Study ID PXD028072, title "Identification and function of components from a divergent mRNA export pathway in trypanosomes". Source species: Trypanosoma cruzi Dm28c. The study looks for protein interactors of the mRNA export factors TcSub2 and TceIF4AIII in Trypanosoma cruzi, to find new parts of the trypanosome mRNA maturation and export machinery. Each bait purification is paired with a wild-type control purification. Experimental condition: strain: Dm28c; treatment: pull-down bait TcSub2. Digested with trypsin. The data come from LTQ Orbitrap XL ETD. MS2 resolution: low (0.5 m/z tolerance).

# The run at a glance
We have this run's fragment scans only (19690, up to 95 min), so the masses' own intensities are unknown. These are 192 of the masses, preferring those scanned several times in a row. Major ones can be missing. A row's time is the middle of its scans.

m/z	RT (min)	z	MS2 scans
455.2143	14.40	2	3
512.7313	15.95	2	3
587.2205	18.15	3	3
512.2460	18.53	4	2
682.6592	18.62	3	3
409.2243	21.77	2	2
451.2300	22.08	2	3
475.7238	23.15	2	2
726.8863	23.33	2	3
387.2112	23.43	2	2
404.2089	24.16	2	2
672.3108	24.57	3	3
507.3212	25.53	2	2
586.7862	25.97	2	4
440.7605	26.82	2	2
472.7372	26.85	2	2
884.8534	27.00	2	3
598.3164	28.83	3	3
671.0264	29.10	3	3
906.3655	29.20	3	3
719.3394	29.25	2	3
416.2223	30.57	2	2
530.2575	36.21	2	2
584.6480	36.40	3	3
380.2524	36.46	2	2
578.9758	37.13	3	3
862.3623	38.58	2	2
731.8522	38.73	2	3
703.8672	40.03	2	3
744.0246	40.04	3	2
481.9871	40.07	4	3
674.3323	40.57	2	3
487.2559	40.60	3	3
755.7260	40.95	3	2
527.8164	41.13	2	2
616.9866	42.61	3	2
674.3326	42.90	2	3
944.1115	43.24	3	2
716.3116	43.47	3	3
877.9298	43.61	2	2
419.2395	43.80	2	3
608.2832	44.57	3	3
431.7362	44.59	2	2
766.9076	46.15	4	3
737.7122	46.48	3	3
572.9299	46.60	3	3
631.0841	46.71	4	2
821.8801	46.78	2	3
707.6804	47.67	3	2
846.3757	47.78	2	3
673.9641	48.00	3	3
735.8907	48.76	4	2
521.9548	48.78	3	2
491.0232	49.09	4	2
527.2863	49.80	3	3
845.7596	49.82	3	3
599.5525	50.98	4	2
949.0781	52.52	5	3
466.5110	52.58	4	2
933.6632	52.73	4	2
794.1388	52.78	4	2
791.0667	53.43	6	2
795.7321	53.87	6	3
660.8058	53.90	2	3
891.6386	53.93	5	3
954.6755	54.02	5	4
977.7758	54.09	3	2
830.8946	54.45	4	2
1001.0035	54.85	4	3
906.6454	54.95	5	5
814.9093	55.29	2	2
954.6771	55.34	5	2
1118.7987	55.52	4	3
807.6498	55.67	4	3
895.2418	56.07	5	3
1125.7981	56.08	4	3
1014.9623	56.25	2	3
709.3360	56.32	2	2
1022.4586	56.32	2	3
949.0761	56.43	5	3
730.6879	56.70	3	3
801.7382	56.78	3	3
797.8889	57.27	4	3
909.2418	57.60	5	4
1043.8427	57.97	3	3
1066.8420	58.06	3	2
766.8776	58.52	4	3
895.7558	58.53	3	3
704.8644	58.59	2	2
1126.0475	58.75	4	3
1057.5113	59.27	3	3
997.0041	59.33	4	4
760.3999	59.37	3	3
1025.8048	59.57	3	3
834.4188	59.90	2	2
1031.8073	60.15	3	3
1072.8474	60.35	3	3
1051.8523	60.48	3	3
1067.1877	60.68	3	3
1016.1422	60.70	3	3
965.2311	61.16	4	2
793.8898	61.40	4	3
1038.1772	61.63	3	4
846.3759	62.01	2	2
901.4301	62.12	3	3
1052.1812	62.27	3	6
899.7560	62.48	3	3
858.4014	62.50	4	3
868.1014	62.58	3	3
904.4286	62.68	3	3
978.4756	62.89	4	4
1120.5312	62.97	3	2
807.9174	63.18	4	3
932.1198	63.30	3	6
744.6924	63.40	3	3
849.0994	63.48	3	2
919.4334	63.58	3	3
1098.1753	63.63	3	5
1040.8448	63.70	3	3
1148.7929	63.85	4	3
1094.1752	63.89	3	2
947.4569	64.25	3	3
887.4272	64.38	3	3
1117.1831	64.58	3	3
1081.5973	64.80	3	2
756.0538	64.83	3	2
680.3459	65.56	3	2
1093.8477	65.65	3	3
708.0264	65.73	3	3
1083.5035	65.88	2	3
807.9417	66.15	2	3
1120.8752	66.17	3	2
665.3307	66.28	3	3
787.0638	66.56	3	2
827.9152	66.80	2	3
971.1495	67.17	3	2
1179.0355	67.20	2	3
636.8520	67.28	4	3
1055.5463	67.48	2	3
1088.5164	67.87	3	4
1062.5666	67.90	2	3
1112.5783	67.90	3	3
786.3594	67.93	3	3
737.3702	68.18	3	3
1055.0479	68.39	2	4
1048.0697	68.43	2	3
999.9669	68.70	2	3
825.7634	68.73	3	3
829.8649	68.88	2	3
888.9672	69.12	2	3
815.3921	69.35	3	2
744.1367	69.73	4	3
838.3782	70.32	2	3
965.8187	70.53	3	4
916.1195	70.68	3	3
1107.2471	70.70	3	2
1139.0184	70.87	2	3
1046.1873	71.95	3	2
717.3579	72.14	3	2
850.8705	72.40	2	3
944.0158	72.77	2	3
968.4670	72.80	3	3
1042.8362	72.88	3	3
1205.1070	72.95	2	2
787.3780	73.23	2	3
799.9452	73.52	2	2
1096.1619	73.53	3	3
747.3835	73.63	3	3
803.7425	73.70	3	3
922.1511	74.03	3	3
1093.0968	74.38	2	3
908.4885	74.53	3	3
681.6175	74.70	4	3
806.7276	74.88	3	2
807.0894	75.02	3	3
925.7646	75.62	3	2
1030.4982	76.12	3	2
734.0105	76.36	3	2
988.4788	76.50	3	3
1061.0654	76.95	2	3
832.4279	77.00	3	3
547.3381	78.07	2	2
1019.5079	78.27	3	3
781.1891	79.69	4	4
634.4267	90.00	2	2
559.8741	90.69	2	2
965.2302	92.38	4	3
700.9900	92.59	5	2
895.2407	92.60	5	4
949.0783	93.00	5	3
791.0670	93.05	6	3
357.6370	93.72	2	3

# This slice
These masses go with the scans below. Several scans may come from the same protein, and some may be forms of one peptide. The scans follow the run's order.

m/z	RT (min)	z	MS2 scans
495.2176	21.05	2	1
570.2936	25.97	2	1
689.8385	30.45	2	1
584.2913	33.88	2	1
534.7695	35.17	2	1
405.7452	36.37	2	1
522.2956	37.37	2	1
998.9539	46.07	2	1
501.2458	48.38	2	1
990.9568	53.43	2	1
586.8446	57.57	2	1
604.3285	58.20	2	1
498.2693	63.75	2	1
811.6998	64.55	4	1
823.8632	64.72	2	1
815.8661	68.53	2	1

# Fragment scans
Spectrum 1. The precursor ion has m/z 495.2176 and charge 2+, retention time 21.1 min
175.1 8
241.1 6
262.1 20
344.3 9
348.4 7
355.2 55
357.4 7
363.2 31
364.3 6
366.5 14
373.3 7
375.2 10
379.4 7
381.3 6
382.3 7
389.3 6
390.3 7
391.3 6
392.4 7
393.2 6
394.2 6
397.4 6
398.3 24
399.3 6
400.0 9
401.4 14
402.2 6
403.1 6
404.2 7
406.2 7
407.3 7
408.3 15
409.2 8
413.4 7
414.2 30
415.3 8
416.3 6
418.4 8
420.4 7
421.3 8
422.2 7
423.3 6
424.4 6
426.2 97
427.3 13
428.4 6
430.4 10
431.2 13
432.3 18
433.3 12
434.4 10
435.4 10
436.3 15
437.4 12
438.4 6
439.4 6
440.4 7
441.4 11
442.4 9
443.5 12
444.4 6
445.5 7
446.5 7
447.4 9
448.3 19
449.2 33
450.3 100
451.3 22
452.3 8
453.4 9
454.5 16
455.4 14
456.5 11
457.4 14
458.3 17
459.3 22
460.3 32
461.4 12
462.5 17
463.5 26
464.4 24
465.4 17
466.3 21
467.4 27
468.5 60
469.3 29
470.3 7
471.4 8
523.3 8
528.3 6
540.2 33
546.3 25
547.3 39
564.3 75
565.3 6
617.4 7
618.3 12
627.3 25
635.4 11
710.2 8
Candidates, best first:
- [-17.0265]-QENANSTSR, probability 99%
Source protein: RRM domain-containing protein (TCDM_01744, V5BNU6)
Peak identities:
- y1, 175.1
- b2, 241.1
- y2, 262.1
- b3, 355.2
- y3, 363.2
- y3 isotope, 364.3
- y7++, 375.2
- b4, 426.2
- b4 isotope, 427.3
- y4-H2O, 432.3
- y4, 450.3
- y4 isotope, 451.3
- b5, 540.2
- y5-H2O, 546.3
- y5, 564.3
- y5 isotope, 565.3
- y6-H2O, 617.4
- y6-NH3, 618.3
- b6, 627.3
- y6, 635.4

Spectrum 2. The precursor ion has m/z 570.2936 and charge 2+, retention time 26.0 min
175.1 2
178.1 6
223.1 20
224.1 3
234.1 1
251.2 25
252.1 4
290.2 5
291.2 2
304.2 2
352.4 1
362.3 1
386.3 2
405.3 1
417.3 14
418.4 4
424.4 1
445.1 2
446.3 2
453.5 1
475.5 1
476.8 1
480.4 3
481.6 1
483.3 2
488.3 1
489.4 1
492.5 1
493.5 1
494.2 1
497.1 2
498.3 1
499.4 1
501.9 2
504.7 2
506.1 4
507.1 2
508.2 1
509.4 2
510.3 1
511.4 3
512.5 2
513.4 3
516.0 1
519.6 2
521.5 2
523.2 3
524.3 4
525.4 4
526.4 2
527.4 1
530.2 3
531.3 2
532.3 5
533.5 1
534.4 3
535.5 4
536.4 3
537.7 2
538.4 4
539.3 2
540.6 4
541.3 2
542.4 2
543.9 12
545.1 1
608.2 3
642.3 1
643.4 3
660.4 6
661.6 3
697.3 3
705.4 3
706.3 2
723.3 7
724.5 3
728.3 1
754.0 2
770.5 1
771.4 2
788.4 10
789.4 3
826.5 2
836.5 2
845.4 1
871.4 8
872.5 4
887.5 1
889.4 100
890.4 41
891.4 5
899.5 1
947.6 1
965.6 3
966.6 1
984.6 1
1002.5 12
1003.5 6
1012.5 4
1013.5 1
Candidates, best first:
- HITQQDIER, probability 99%
Source protein: RRM domain-containing protein (TCDM_01744, V5BNU6)
Peak identities:
- y1, 175.1
- a2, 223.1
- b2, 251.2
- y3, 417.3
- y3 isotope, 418.4
- y4, 532.3
- y5-NH3, 643.4
- y5, 660.4
- y5 isotope, 661.6
- b6-H2O, 705.4
- b6-H2O isotope, 706.3
- b6, 723.3
- b6 isotope, 724.5
- y6-NH3, 771.4
- y6, 788.4
- y6 isotope, 789.4
- y7-H2O, 871.4
- y7, 889.4
- y7 isotope, 890.4
- b8, 965.6
- b8 isotope, 966.6
- y8, 1002.5
- y8 isotope, 1003.5

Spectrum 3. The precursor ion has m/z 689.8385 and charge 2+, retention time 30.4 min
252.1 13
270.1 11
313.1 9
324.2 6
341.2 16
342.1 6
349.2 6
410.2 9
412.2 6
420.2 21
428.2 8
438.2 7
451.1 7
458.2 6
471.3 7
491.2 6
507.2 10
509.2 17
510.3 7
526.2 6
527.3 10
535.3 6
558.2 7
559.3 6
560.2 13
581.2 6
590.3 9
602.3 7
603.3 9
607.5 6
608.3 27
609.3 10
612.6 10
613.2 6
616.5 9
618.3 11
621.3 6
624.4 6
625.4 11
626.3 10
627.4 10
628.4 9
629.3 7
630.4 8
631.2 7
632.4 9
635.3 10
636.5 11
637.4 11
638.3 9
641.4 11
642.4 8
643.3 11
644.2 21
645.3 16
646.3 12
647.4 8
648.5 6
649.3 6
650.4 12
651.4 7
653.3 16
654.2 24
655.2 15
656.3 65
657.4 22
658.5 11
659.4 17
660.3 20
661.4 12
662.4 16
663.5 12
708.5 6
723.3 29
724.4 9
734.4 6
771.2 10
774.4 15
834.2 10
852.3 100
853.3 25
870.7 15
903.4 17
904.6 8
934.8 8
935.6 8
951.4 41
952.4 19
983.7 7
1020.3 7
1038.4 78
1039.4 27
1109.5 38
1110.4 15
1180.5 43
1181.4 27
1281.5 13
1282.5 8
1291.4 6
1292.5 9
Candidates, best first:
- PTAASVEDTSSSVK, probability 99%
Source protein: RRM domain-containing protein (TCDM_01744, V5BNU6)
Peak identities:
- b3-H2O, 252.1
- b3, 270.1
- a4, 313.1
- b4, 341.2
- b5-H2O, 410.2
- y4, 420.2
- b5, 428.2
- y5, 507.2
- b6-H2O, 509.2
- b6-H2O isotope, 510.3
- b6, 527.3
- y6-H2O, 590.3
- y6, 608.3
- y6 isotope, 609.3
- y13++, 641.4
- b7, 656.3
- b7 isotope, 657.4
- y7, 723.3
- y7 isotope, 724.4
- b8, 771.2
- y8, 852.3
- y8 isotope, 853.3
- y9, 951.4
- y9 isotope, 952.4
- y10-H2O, 1020.3
- y10, 1038.4
- y10 isotope, 1039.4
- y11, 1109.5
- y11 isotope, 1110.4
- y12, 1180.5
- y12 isotope, 1181.4
- y13, 1281.5
- y13 isotope, 1282.5

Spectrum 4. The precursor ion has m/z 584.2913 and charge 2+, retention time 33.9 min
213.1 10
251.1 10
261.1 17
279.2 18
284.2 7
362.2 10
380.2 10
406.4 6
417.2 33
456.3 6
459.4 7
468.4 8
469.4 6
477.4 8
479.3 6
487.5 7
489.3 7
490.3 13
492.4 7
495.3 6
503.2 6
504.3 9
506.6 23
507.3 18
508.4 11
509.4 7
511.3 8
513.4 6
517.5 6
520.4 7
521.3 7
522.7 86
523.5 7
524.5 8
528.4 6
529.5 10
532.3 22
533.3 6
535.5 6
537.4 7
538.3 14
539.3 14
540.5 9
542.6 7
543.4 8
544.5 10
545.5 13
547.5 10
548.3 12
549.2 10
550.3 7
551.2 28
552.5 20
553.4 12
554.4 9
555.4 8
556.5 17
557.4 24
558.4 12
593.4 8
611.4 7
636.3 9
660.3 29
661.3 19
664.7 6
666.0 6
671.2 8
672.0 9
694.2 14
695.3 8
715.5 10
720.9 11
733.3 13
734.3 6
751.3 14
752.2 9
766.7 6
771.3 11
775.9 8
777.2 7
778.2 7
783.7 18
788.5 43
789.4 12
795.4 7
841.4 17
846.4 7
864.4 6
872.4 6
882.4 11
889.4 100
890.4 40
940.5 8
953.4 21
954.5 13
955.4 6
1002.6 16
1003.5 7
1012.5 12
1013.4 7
Compared with scan 2, this peptide measures about 28.00 Da heavier. Recurring here: that scan's y3, y4, y5, y6, y7 and y8. Moved by the same mass: scan 2's b2 to 279.2, b6 to 751.3.
Candidates, best first:
- [+27.9949]-HITQQDIER, probability 80%
Source protein: RRM domain-containing protein (TCDM_01744, V5BNU6), if the peptide is right
Peak identities:
- a2, 251.1
- b2-H2O, 261.1
- b2, 279.2
- b3-H2O, 362.2
- b3, 380.2
- y3, 417.2
- b4-H2O, 490.3
- y4, 532.3
- y4 isotope, 533.3
- b5, 636.3
- y5, 660.3
- b6-H2O, 733.3
- b6, 751.3
- y6-NH3, 771.3
- y6, 788.5
- y6 isotope, 789.4
- b7-H2O, 846.4
- b7, 864.4
- y7-NH3, 872.4
- y7, 889.4
- y7 isotope, 890.4
- y8, 1002.6
- y8 isotope, 1003.5

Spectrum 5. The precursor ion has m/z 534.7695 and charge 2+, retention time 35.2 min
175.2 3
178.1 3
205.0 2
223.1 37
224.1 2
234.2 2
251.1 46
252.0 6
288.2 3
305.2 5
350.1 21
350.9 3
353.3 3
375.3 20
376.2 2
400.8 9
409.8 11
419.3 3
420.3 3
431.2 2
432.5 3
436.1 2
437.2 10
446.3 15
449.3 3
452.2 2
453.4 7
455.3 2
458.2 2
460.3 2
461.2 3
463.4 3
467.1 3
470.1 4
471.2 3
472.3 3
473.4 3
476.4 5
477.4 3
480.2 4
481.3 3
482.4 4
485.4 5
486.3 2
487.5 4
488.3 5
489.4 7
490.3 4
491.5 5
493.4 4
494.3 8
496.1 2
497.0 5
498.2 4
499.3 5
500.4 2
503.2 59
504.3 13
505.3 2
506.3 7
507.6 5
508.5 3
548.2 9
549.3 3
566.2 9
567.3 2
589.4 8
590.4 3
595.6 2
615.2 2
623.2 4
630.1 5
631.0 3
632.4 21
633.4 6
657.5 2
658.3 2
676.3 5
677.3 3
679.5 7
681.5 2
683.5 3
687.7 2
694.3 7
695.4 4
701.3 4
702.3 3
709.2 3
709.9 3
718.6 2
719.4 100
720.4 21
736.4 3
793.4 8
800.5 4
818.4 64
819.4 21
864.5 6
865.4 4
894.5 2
Candidates, best first:
- SYVSEGASLR, probability 99%
Source protein: RRM domain-containing protein (TCDM_01744, V5BNU6)
Peak identities:
- y1, 175.2
- a2, 223.1
- b2, 251.1
- y2, 288.2
- b3, 350.1
- y3, 375.3
- y3 isotope, 376.2
- y8-H2O++, 400.8
- y8++, 409.8
- b4-H2O, 419.3
- b4, 437.2
- y4, 446.3
- y5, 503.2
- y5 isotope, 504.3
- b5-H2O, 548.2
- b5-H2O isotope, 549.3
- b5, 566.2
- b5 isotope, 567.3
- b6, 623.2
- y6, 632.4
- y6 isotope, 633.4
- b7-H2O, 676.3
- b7, 694.3
- b7 isotope, 695.4
- y7-H2O, 701.3
- y7, 719.4
- y7 isotope, 720.4
- y8, 818.4
- y8 isotope, 819.4

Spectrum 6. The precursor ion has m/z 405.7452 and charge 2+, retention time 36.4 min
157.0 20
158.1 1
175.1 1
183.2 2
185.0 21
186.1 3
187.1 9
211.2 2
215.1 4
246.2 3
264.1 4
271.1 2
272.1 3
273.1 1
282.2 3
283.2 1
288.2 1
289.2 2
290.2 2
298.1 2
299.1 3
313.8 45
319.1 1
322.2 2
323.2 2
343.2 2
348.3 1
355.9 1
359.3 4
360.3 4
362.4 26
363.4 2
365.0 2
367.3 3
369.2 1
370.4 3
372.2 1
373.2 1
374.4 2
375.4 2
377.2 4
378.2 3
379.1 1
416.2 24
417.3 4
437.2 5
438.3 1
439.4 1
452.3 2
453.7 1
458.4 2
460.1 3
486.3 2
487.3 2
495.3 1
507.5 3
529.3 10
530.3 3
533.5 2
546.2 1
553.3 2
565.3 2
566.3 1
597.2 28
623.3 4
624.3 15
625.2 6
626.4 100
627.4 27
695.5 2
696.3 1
Candidates, best first:
- SPPLGIAR, probability 99%
Source protein: RRM domain-containing protein (TCDM_01744, V5BNU6)
Peak identities:
- a2 or y1-H2O, 157.0
- b2, 185.0
- y2, 246.2
- b3-H2O, 264.1
- b3, 282.2
- y6++, 313.8
- y3, 359.3
- y7++, 362.4
- b4-H2O, 377.2
- y4, 416.2
- y4 isotope, 417.3
- y5, 529.3
- y5 isotope, 530.3
- b6, 565.3
- b6 isotope, 566.3
- y6, 626.4
- y6 isotope, 627.4

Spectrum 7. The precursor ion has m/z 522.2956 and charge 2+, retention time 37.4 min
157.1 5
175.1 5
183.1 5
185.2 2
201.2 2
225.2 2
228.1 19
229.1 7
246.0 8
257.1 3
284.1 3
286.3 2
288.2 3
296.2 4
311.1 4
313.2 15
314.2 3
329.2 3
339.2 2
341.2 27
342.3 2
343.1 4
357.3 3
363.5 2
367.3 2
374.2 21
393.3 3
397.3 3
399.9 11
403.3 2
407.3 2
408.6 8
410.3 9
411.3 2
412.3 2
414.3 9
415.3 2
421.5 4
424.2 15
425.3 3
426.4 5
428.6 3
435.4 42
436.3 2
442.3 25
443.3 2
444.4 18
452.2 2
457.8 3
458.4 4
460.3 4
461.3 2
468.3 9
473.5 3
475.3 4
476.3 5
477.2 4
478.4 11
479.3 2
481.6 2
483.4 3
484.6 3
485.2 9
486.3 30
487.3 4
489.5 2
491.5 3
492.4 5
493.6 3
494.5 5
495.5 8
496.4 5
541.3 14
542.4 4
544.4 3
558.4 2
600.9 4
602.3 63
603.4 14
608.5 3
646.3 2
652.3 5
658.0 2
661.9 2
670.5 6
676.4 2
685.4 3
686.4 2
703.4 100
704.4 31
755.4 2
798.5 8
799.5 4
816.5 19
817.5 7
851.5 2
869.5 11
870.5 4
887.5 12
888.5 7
Candidates, best first:
- GVALTVEQAR, probability 99%
Source protein: RRM domain-containing protein (TCDM_01744, V5BNU6)
Peak identities:
- y1, 175.1
- b3, 228.1
- a4, 313.2
- b4, 341.2
- y3, 374.2
- y7-H2O++, 399.9
- a5, 414.3
- b5-H2O, 424.2
- b5-H2O isotope, 425.3
- y8-H2O++, 435.4
- b5, 442.3
- b5 isotope, 443.3
- y8++, 444.4
- y4-H2O, 485.2
- y4-NH3, 486.3
- y4-NH3 isotope, 487.3
- b6, 541.3
- b6 isotope, 542.4
- y5, 602.3
- y5 isotope, 603.4
- b7-H2O, 652.3
- y6-H2O, 685.4
- y6, 703.4
- y6 isotope, 704.4
- b8, 798.5
- y7, 816.5
- y7 isotope, 817.5
- b9-H2O, 851.5
- b9, 869.5
- y8, 887.5
- y8 isotope, 888.5

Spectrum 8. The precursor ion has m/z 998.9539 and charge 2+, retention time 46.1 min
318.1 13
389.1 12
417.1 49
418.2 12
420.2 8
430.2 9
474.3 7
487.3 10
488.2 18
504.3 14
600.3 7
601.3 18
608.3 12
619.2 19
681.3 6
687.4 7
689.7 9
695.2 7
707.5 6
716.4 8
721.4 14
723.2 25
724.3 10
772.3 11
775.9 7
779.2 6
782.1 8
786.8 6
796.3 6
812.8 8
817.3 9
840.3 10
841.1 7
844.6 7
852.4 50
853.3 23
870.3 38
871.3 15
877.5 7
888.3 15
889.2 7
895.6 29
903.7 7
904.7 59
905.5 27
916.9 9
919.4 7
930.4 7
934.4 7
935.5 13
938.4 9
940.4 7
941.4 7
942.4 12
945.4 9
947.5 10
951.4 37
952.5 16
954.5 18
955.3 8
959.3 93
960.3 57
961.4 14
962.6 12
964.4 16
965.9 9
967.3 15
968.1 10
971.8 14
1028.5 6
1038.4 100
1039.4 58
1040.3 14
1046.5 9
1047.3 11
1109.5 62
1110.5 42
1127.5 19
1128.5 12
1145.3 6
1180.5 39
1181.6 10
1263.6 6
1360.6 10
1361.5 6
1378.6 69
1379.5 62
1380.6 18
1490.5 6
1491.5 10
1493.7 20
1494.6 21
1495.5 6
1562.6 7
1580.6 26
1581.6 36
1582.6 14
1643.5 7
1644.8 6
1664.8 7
Against scan 3, this peptide measures about 618.23 Da heavier. The peaks in common include that scan's y4, y6, y7, y8, y9, y10, y11 and y12. Shifted by that mass: that scan's b3 to 888.3 (b8 here), b4 to 959.3 (b9 here), b5 to 1046.5 (b10 here), b6 to 1145.3 (b11 here).
Candidates, best first:
- [+42.0106]-M[+15.9949]QVSDPTAASVEDTSSSVK, probability 99%
Source protein: RRM domain-containing protein (TCDM_01744, V5BNU6)
Peak identities:
- b2, 318.1
- a3, 389.1
- b3, 417.1
- b3 isotope, 418.2
- y4, 420.2
- b4-NH3, 487.3
- b4, 504.3
- y6, 608.3
- b5, 619.2
- y14++, 689.7
- y7, 723.2
- y7 isotope, 724.3
- b7, 817.3
- y17++, 840.3
- y8, 852.4
- y8 isotope, 853.3
- b8-H2O, 870.3
- b8, 888.3
- b8 isotope, 889.2
- y18++, 904.7
- y9-NH3, 934.4
- b9-H2O, 941.4
- b9-NH3, 942.4
- y9, 951.4
- y9 isotope, 952.5
- b9, 959.3
- b9 isotope, 960.3
- b10-H2O, 1028.5
- y10, 1038.4
- y10 isotope, 1039.4
- b10, 1046.5
- y11, 1109.5
- y11 isotope, 1110.5
- b11-H2O, 1127.5
- b11, 1145.3
- y12, 1180.5
- y12 isotope, 1181.6
- y13-H2O, 1263.6
- y14-H2O, 1360.6
- y14, 1378.6
- y14 isotope, 1379.5
- b14, 1490.5
- y15, 1493.7
- y15 isotope, 1494.6
- y16-H2O, 1562.6
- y16, 1580.6
- b16, 1664.8

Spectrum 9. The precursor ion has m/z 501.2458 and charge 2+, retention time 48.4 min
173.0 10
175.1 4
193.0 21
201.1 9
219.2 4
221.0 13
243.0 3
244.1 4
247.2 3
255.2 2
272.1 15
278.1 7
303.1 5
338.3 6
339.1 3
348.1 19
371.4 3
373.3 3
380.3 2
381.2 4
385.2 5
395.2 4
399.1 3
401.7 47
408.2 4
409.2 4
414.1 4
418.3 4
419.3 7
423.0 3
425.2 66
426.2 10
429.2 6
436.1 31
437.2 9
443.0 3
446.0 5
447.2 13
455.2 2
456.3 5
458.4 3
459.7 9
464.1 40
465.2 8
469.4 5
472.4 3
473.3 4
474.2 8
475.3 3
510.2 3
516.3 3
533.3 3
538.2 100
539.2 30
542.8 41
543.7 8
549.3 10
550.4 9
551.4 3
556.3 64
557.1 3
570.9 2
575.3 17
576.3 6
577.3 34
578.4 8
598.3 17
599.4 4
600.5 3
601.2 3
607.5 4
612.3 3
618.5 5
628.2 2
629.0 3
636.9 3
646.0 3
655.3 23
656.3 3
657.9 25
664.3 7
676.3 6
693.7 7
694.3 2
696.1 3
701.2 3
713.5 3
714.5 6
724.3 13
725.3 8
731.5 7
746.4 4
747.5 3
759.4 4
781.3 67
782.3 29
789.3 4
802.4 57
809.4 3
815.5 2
Candidates, best first:
- GYGWISYR, probability 99%
Source protein: RRM domain-containing protein (TCDM_01744, V5BNU6)
Peak identities:
- y1, 175.1
- a2, 193.0
- b2, 221.0
- b3, 278.1
- y3, 425.2
- y3 isotope, 426.2
- b4, 464.1
- b4 isotope, 465.2
- y4, 538.2
- y4 isotope, 539.2
- b5, 577.3
- b5 isotope, 578.4
- b6, 664.3
- y5, 724.3
- y5 isotope, 725.3
- y6, 781.3
- y6 isotope, 782.3
- b7-H2O, 809.4

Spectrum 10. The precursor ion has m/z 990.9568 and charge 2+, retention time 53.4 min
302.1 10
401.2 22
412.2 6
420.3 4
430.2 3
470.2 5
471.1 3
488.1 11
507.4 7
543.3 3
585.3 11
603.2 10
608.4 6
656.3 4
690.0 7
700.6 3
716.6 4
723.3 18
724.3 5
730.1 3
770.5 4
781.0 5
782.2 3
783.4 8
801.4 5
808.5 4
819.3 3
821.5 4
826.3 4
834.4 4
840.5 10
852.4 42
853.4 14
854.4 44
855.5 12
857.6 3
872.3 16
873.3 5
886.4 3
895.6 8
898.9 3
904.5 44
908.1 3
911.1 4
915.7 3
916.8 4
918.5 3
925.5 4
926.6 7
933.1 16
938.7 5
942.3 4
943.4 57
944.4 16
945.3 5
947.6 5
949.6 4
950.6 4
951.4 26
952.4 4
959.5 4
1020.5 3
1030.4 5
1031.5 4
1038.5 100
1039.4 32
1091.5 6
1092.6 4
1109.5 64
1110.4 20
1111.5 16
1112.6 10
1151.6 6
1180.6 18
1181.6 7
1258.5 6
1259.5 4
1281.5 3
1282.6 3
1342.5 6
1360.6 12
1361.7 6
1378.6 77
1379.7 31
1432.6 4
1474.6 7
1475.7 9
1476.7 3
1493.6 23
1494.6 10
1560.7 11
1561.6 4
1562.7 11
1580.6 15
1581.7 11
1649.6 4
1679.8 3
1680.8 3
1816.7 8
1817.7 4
Relative to scan 8, this peptide measures about 15.99 Da lighter. The peaks in common include scan 8's y11, y12, y14, y14++, y15, y16, y17++ and y18++. Moved by the same mass: scan 8's b2 to 302.1, b3 to 401.2, b4 to 488.1, b5 to 603.2, b7 to 801.4.
Candidates, best first:
- [+42.0106]-MQVSDPTAASVEDTSSSVK, probability 99%
Source protein: RRM domain-containing protein (TCDM_01744, V5BNU6)
Peak identities:
- b2, 302.1
- b3, 401.2
- y4, 420.3
- b4-H2O, 470.2
- b4, 488.1
- y5, 507.4
- b5-H2O, 585.3
- b5, 603.2
- y6, 608.4
- y14++, 690.0
- y7, 723.3
- y7 isotope, 724.3
- b7-H2O, 783.4
- b7, 801.4
- y8-H2O, 834.4
- y17++, 840.5
- y8, 852.4
- y8 isotope, 853.4
- b8-H2O, 854.4
- b8-H2O isotope, 855.5
- b8, 872.3
- b8 isotope, 873.3
- y18-H2O++, 895.6
- y18++, 904.5
- b9-H2O, 925.5
- b9, 943.4
- b9 isotope, 944.4
- y9, 951.4
- y9 isotope, 952.4
- y10-H2O, 1020.5
- b10, 1030.4
- y10, 1038.5
- y10 isotope, 1039.4
- y11-H2O, 1091.5
- y11-H2O isotope, 1092.6
- y11, 1109.5
- y11 isotope, 1110.4
- y12, 1180.6
- y12 isotope, 1181.6
- b12, 1258.5
- b12 isotope, 1259.5
- y13, 1281.5
- y13 isotope, 1282.6
- y14-H2O, 1360.6
- y14, 1378.6
- y14 isotope, 1379.7
- b14, 1474.6
- y15-H2O, 1475.7
- y15, 1493.6
- y15 isotope, 1494.6
- b15, 1561.6
- y16-H2O, 1562.7
- y16, 1580.6
- y16 isotope, 1581.7
- y17, 1679.8
- y17 isotope, 1680.8
- b18-H2O, 1816.7

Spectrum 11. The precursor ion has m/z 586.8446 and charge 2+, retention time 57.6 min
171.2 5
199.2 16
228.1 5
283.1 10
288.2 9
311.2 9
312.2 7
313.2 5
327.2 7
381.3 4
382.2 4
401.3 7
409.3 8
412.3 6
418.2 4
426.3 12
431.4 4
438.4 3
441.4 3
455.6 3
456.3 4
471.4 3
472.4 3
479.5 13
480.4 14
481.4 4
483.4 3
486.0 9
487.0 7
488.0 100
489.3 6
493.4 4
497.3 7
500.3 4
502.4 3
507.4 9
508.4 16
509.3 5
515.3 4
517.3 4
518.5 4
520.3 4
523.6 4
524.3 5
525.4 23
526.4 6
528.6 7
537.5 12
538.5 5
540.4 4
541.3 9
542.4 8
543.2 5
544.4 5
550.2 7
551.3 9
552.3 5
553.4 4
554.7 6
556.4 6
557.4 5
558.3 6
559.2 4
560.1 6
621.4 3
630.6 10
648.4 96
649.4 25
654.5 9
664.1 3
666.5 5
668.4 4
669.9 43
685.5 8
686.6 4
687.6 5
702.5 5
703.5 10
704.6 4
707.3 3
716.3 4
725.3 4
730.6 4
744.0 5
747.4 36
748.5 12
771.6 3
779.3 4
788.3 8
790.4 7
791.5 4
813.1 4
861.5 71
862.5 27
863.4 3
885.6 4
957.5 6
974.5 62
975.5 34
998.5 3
Candidates, best first:
- VVLNVC[+57.0215]SILR, probability 99%
Source protein: Uncharacterized protein (TCDM_10416, V5BC23)
Peak identities:
- a2, 171.2
- b2, 199.2
- y2, 288.2
- b3, 312.2
- y3, 401.3
- b4-NH3, 409.3
- b4, 426.3
- y8++, 488.0
- b5-H2O, 507.4
- b5-NH3, 508.4
- b5-NH3 isotope, 509.3
- b5, 525.4
- b5 isotope, 526.4
- y9++, 537.5
- y5, 648.4
- y5 isotope, 649.4
- b6-NH3, 668.4
- b6, 685.5
- b6 isotope, 686.6
- y6, 747.4
- y6 isotope, 748.5
- y7, 861.5
- y7 isotope, 862.5
- b8, 885.6
- y8-NH3, 957.5
- y8, 974.5
- y8 isotope, 975.5
- b9, 998.5

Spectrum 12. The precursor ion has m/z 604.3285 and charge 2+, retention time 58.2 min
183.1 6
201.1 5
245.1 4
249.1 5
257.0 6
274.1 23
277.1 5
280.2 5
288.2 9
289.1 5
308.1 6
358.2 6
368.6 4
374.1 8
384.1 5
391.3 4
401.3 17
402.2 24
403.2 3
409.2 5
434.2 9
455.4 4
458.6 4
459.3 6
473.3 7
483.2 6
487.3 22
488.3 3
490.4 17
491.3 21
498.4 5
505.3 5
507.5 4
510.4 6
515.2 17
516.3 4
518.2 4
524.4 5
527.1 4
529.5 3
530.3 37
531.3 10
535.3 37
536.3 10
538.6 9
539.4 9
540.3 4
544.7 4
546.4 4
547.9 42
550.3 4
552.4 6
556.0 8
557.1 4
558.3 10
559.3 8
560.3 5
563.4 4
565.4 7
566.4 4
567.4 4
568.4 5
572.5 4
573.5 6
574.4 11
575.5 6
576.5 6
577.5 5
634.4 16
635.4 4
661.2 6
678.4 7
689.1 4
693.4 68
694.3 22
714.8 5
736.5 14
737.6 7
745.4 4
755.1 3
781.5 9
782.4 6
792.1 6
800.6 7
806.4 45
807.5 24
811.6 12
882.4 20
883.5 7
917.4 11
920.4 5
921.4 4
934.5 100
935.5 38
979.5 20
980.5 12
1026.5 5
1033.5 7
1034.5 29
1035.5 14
Candidates, best first:
- LC[+57.0215]QLYELLR, probability 99%
Source protein: Uncharacterized protein (TCDM_10416, V5BC23)
Peak identities:
- b2, 274.1
- y2, 288.2
- a3, 374.1
- b3-H2O, 384.1
- y3, 401.3
- b3, 402.2
- b3 isotope, 403.2
- a4, 487.3
- b4, 515.2
- b4 isotope, 516.3
- y4, 530.3
- y4 isotope, 531.3
- y8++, 547.9
- b5, 678.4
- y5, 693.4
- y5 isotope, 694.3
- y6, 806.4
- y6 isotope, 807.5
- b7, 920.4
- y7, 934.5
- y7 isotope, 935.5
- b8, 1033.5

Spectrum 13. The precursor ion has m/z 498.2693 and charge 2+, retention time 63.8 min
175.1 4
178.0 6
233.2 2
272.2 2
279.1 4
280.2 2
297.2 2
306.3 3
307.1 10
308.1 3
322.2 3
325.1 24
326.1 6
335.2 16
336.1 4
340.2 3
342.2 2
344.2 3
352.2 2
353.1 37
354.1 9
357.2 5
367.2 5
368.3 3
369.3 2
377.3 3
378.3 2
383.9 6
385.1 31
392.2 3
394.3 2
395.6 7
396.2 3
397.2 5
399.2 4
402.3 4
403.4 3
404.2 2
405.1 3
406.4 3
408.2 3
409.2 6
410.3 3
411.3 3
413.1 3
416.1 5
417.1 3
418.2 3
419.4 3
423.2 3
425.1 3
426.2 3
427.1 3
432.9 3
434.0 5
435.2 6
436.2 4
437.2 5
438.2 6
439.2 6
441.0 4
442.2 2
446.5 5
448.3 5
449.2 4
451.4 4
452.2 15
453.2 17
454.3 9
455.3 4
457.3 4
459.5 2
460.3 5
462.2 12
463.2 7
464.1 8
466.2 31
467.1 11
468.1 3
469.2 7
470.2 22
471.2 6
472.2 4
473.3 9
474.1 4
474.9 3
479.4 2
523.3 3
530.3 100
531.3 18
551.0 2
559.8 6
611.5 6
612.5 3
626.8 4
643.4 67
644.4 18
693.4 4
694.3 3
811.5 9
Candidates, best first:
- [+42.0106]-YFIGGIQR, probability 75%
Source protein: RRM domain-containing protein (TCDM_01744, V5BNU6), if the peptide is right
Peak identities:
- y1, 175.1
- a1, 178.0
- a2, 325.1
- b2-H2O, 335.2
- b2, 353.1
- b2 isotope, 354.1
- y3-NH3, 399.2
- a3, 438.2
- b3, 466.2
- b3 isotope, 467.1
- y4, 473.3
- b4, 523.3
- y5, 530.3
- y5 isotope, 531.3
- y6, 643.4
- y6 isotope, 644.4
- b6, 693.4
- b6 isotope, 694.3

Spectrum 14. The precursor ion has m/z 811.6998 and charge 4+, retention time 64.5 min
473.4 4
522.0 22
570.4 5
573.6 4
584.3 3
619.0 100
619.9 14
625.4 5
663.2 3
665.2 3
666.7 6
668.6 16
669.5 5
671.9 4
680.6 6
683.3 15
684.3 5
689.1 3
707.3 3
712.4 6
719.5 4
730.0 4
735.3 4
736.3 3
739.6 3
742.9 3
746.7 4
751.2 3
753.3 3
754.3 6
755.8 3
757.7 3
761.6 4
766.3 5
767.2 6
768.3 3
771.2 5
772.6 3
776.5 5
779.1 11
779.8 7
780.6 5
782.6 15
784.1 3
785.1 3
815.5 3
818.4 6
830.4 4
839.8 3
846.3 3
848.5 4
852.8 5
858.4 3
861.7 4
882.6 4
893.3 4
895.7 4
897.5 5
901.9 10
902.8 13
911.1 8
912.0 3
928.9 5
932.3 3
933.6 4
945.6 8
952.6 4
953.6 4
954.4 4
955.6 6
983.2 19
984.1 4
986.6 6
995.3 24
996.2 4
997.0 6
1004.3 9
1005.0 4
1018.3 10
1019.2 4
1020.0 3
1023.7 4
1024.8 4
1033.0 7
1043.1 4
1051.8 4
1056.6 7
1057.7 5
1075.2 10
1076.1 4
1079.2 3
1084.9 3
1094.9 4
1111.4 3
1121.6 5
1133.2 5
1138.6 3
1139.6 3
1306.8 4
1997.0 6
Candidates, best first:
- VGSLNIVPTPLVSTNAASVSVPPPPPPPPPSTR with an M+1 precursor, probability 90%
Source protein: RRM domain-containing protein (TCDM_01744, V5BNU6)
Peak identities:
- y10++, 522.0
- b6, 584.3
- y12++, 619.0
- y13++, 668.6
- b7, 683.3
- b7 isotope, 684.3
- b16++, 782.6
- y8, 848.5
- b19-H2O++, 901.9
- b19++, 911.1
- y9, 945.6
- y20++, 983.2
- b21-H2O++, 995.3
- b21++, 1004.3
- y21-H2O++, 1018.3
- y11-H2O, 1121.6
- y23++, 1133.2

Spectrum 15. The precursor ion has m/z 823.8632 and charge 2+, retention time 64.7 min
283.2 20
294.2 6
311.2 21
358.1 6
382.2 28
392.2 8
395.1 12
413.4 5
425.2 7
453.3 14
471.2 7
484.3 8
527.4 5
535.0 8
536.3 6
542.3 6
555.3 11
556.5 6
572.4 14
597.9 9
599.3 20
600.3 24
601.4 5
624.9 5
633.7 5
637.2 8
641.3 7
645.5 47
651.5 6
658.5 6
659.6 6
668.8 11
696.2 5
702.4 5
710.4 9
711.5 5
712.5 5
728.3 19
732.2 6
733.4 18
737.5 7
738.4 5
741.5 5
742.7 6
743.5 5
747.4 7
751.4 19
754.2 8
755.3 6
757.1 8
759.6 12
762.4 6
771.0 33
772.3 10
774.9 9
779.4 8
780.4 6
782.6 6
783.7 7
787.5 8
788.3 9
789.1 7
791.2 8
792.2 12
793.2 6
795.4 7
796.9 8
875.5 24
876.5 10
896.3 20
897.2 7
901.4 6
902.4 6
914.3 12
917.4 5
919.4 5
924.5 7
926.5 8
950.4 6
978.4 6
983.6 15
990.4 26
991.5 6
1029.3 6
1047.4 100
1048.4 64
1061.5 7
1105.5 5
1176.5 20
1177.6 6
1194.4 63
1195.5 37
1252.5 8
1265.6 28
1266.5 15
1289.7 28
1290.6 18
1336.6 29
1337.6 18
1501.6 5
Candidates, best first:
- YFAAFGDFEGFTM[+15.9949]K, probability 99%
Source protein: RRM domain-containing protein (TCDM_01744, V5BNU6)
Peak identities:
- a2, 283.2
- y2, 294.2
- b2, 311.2
- b3, 382.2
- y3, 395.1
- a4, 425.2
- b4, 453.3
- y4, 542.3
- a5, 572.4
- y10++, 597.9
- y5, 599.3
- b5, 600.3
- b5 isotope, 601.4
- y12++, 668.8
- y6-H2O, 710.4
- y6-H2O isotope, 711.5
- y6, 728.3
- y13-H2O++, 733.4
- b7, 772.3
- y7, 875.5
- y7 isotope, 876.5
- b8-H2O, 901.4
- b8, 919.4
- y8, 990.4
- y8 isotope, 991.5
- y9, 1047.4
- b10, 1105.5
- y10-H2O, 1176.5
- y10-H2O isotope, 1177.6
- y10, 1194.4
- y10 isotope, 1195.5
- b11, 1252.5
- y11, 1265.6
- y11 isotope, 1266.5
- y12, 1336.6
- y12 isotope, 1337.6

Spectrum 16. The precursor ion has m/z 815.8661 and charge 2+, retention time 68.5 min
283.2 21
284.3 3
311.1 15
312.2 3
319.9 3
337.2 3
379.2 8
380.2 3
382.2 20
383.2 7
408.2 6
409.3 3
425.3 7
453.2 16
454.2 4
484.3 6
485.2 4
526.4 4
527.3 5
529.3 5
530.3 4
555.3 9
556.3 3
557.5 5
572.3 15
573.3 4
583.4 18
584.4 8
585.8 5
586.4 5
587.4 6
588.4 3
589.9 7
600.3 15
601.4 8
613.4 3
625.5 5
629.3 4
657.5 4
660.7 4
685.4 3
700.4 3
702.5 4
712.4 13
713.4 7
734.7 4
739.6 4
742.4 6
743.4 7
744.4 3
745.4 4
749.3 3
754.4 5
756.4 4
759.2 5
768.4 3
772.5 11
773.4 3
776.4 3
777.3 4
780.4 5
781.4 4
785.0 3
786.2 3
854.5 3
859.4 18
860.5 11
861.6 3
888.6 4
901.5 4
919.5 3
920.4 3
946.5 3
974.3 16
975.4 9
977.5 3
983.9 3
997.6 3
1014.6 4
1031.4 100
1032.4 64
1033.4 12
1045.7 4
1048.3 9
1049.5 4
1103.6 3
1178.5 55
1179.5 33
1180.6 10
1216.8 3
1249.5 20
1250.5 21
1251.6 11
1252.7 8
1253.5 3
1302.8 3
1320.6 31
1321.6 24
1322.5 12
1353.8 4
Against scan 15, this peptide measures about 15.99 Da lighter. Recurring here: that scan's b2, b3, b4, b5, b7 and b8. Moved by the same mass: that scan's y3 to 379.2, y4 to 526.4, y5 to 583.4, y6 to 712.4, y7 to 859.4.
Candidates, best first:
- YFAAFGDFEGFTMK, probability 99%
Source protein: RRM domain-containing protein (TCDM_01744, V5BNU6)
Peak identities:
- a2, 283.2
- b2, 311.1
- y3, 379.2
- b3, 382.2
- b3 isotope, 383.2
- a4, 425.3
- b4, 453.2
- b4 isotope, 454.2
- y4, 526.4
- a5, 572.3
- y5, 583.4
- y5 isotope, 584.4
- b5, 600.3
- a6, 629.3
- y6, 712.4
- y6 isotope, 713.4
- b7, 772.5
- b7 isotope, 773.4
- y7, 859.4
- y7 isotope, 860.5
- b8, 919.5
- y8, 974.3
- y8 isotope, 975.4
- y9, 1031.4
- y9 isotope, 1032.4
- y10, 1178.5
- y10 isotope, 1179.5
- y11, 1249.5
- y12, 1320.6
- y12 isotope, 1321.6

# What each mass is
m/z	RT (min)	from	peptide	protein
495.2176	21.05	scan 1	[-17.0265]-QENANSTSR	RRM domain-containing protein (V5BNU6)
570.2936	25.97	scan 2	HITQQDIER	RRM domain-containing protein (V5BNU6)
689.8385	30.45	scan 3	PTAASVEDTSSSVK	RRM domain-containing protein (V5BNU6)
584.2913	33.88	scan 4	[+27.9949]-HITQQDIER (uncertain)	RRM domain-containing protein (V5BNU6), if the peptide is right
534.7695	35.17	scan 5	SYVSEGASLR	RRM domain-containing protein (V5BNU6)
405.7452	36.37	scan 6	SPPLGIAR	RRM domain-containing protein (V5BNU6)
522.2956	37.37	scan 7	GVALTVEQAR	RRM domain-containing protein (V5BNU6)
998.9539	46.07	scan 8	[+42.0106]-M[+15.9949]QVSDPTAASVEDTSSSVK	RRM domain-containing protein (V5BNU6)
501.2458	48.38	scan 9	GYGWISYR	RRM domain-containing protein (V5BNU6)
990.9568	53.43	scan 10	[+42.0106]-MQVSDPTAASVEDTSSSVK	RRM domain-containing protein (V5BNU6)
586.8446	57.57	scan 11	VVLNVC[+57.0215]SILR	Uncharacterized protein (V5BC23)
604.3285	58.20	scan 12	LC[+57.0215]QLYELLR	Uncharacterized protein (V5BC23)
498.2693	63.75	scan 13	[+42.0106]-YFIGGIQR (uncertain)	RRM domain-containing protein (V5BNU6), if the peptide is right
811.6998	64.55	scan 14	VGSLNIVPTPLVSTNAASVSVPPPPPPPPPSTR with an M+1 precursor	RRM domain-containing protein (V5BNU6)
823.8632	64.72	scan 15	YFAAFGDFEGFTM[+15.9949]K	RRM domain-containing protein (V5BNU6)
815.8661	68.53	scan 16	YFAAFGDFEGFTMK	RRM domain-containing protein (V5BNU6)

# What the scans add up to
- Scans 1, 2, 3, 5, 6, 7, 8, 9, 10, 14, 15 and 16: 10 peptides of RRM domain-containing protein (TCDM_01744, V5BNU6). These scans cover residues 1-19, 31-53, 62-77, 85-94, 108-117, 147-155 and 236-268 of its 307 residues. Scans 4 and 13 may belong here too.
- Scans 11 and 12: 2 peptides of Uncharacterized protein (TCDM_10416, V5BC23). These scans cover residues 139-147 and 360-369 of its 575 residues.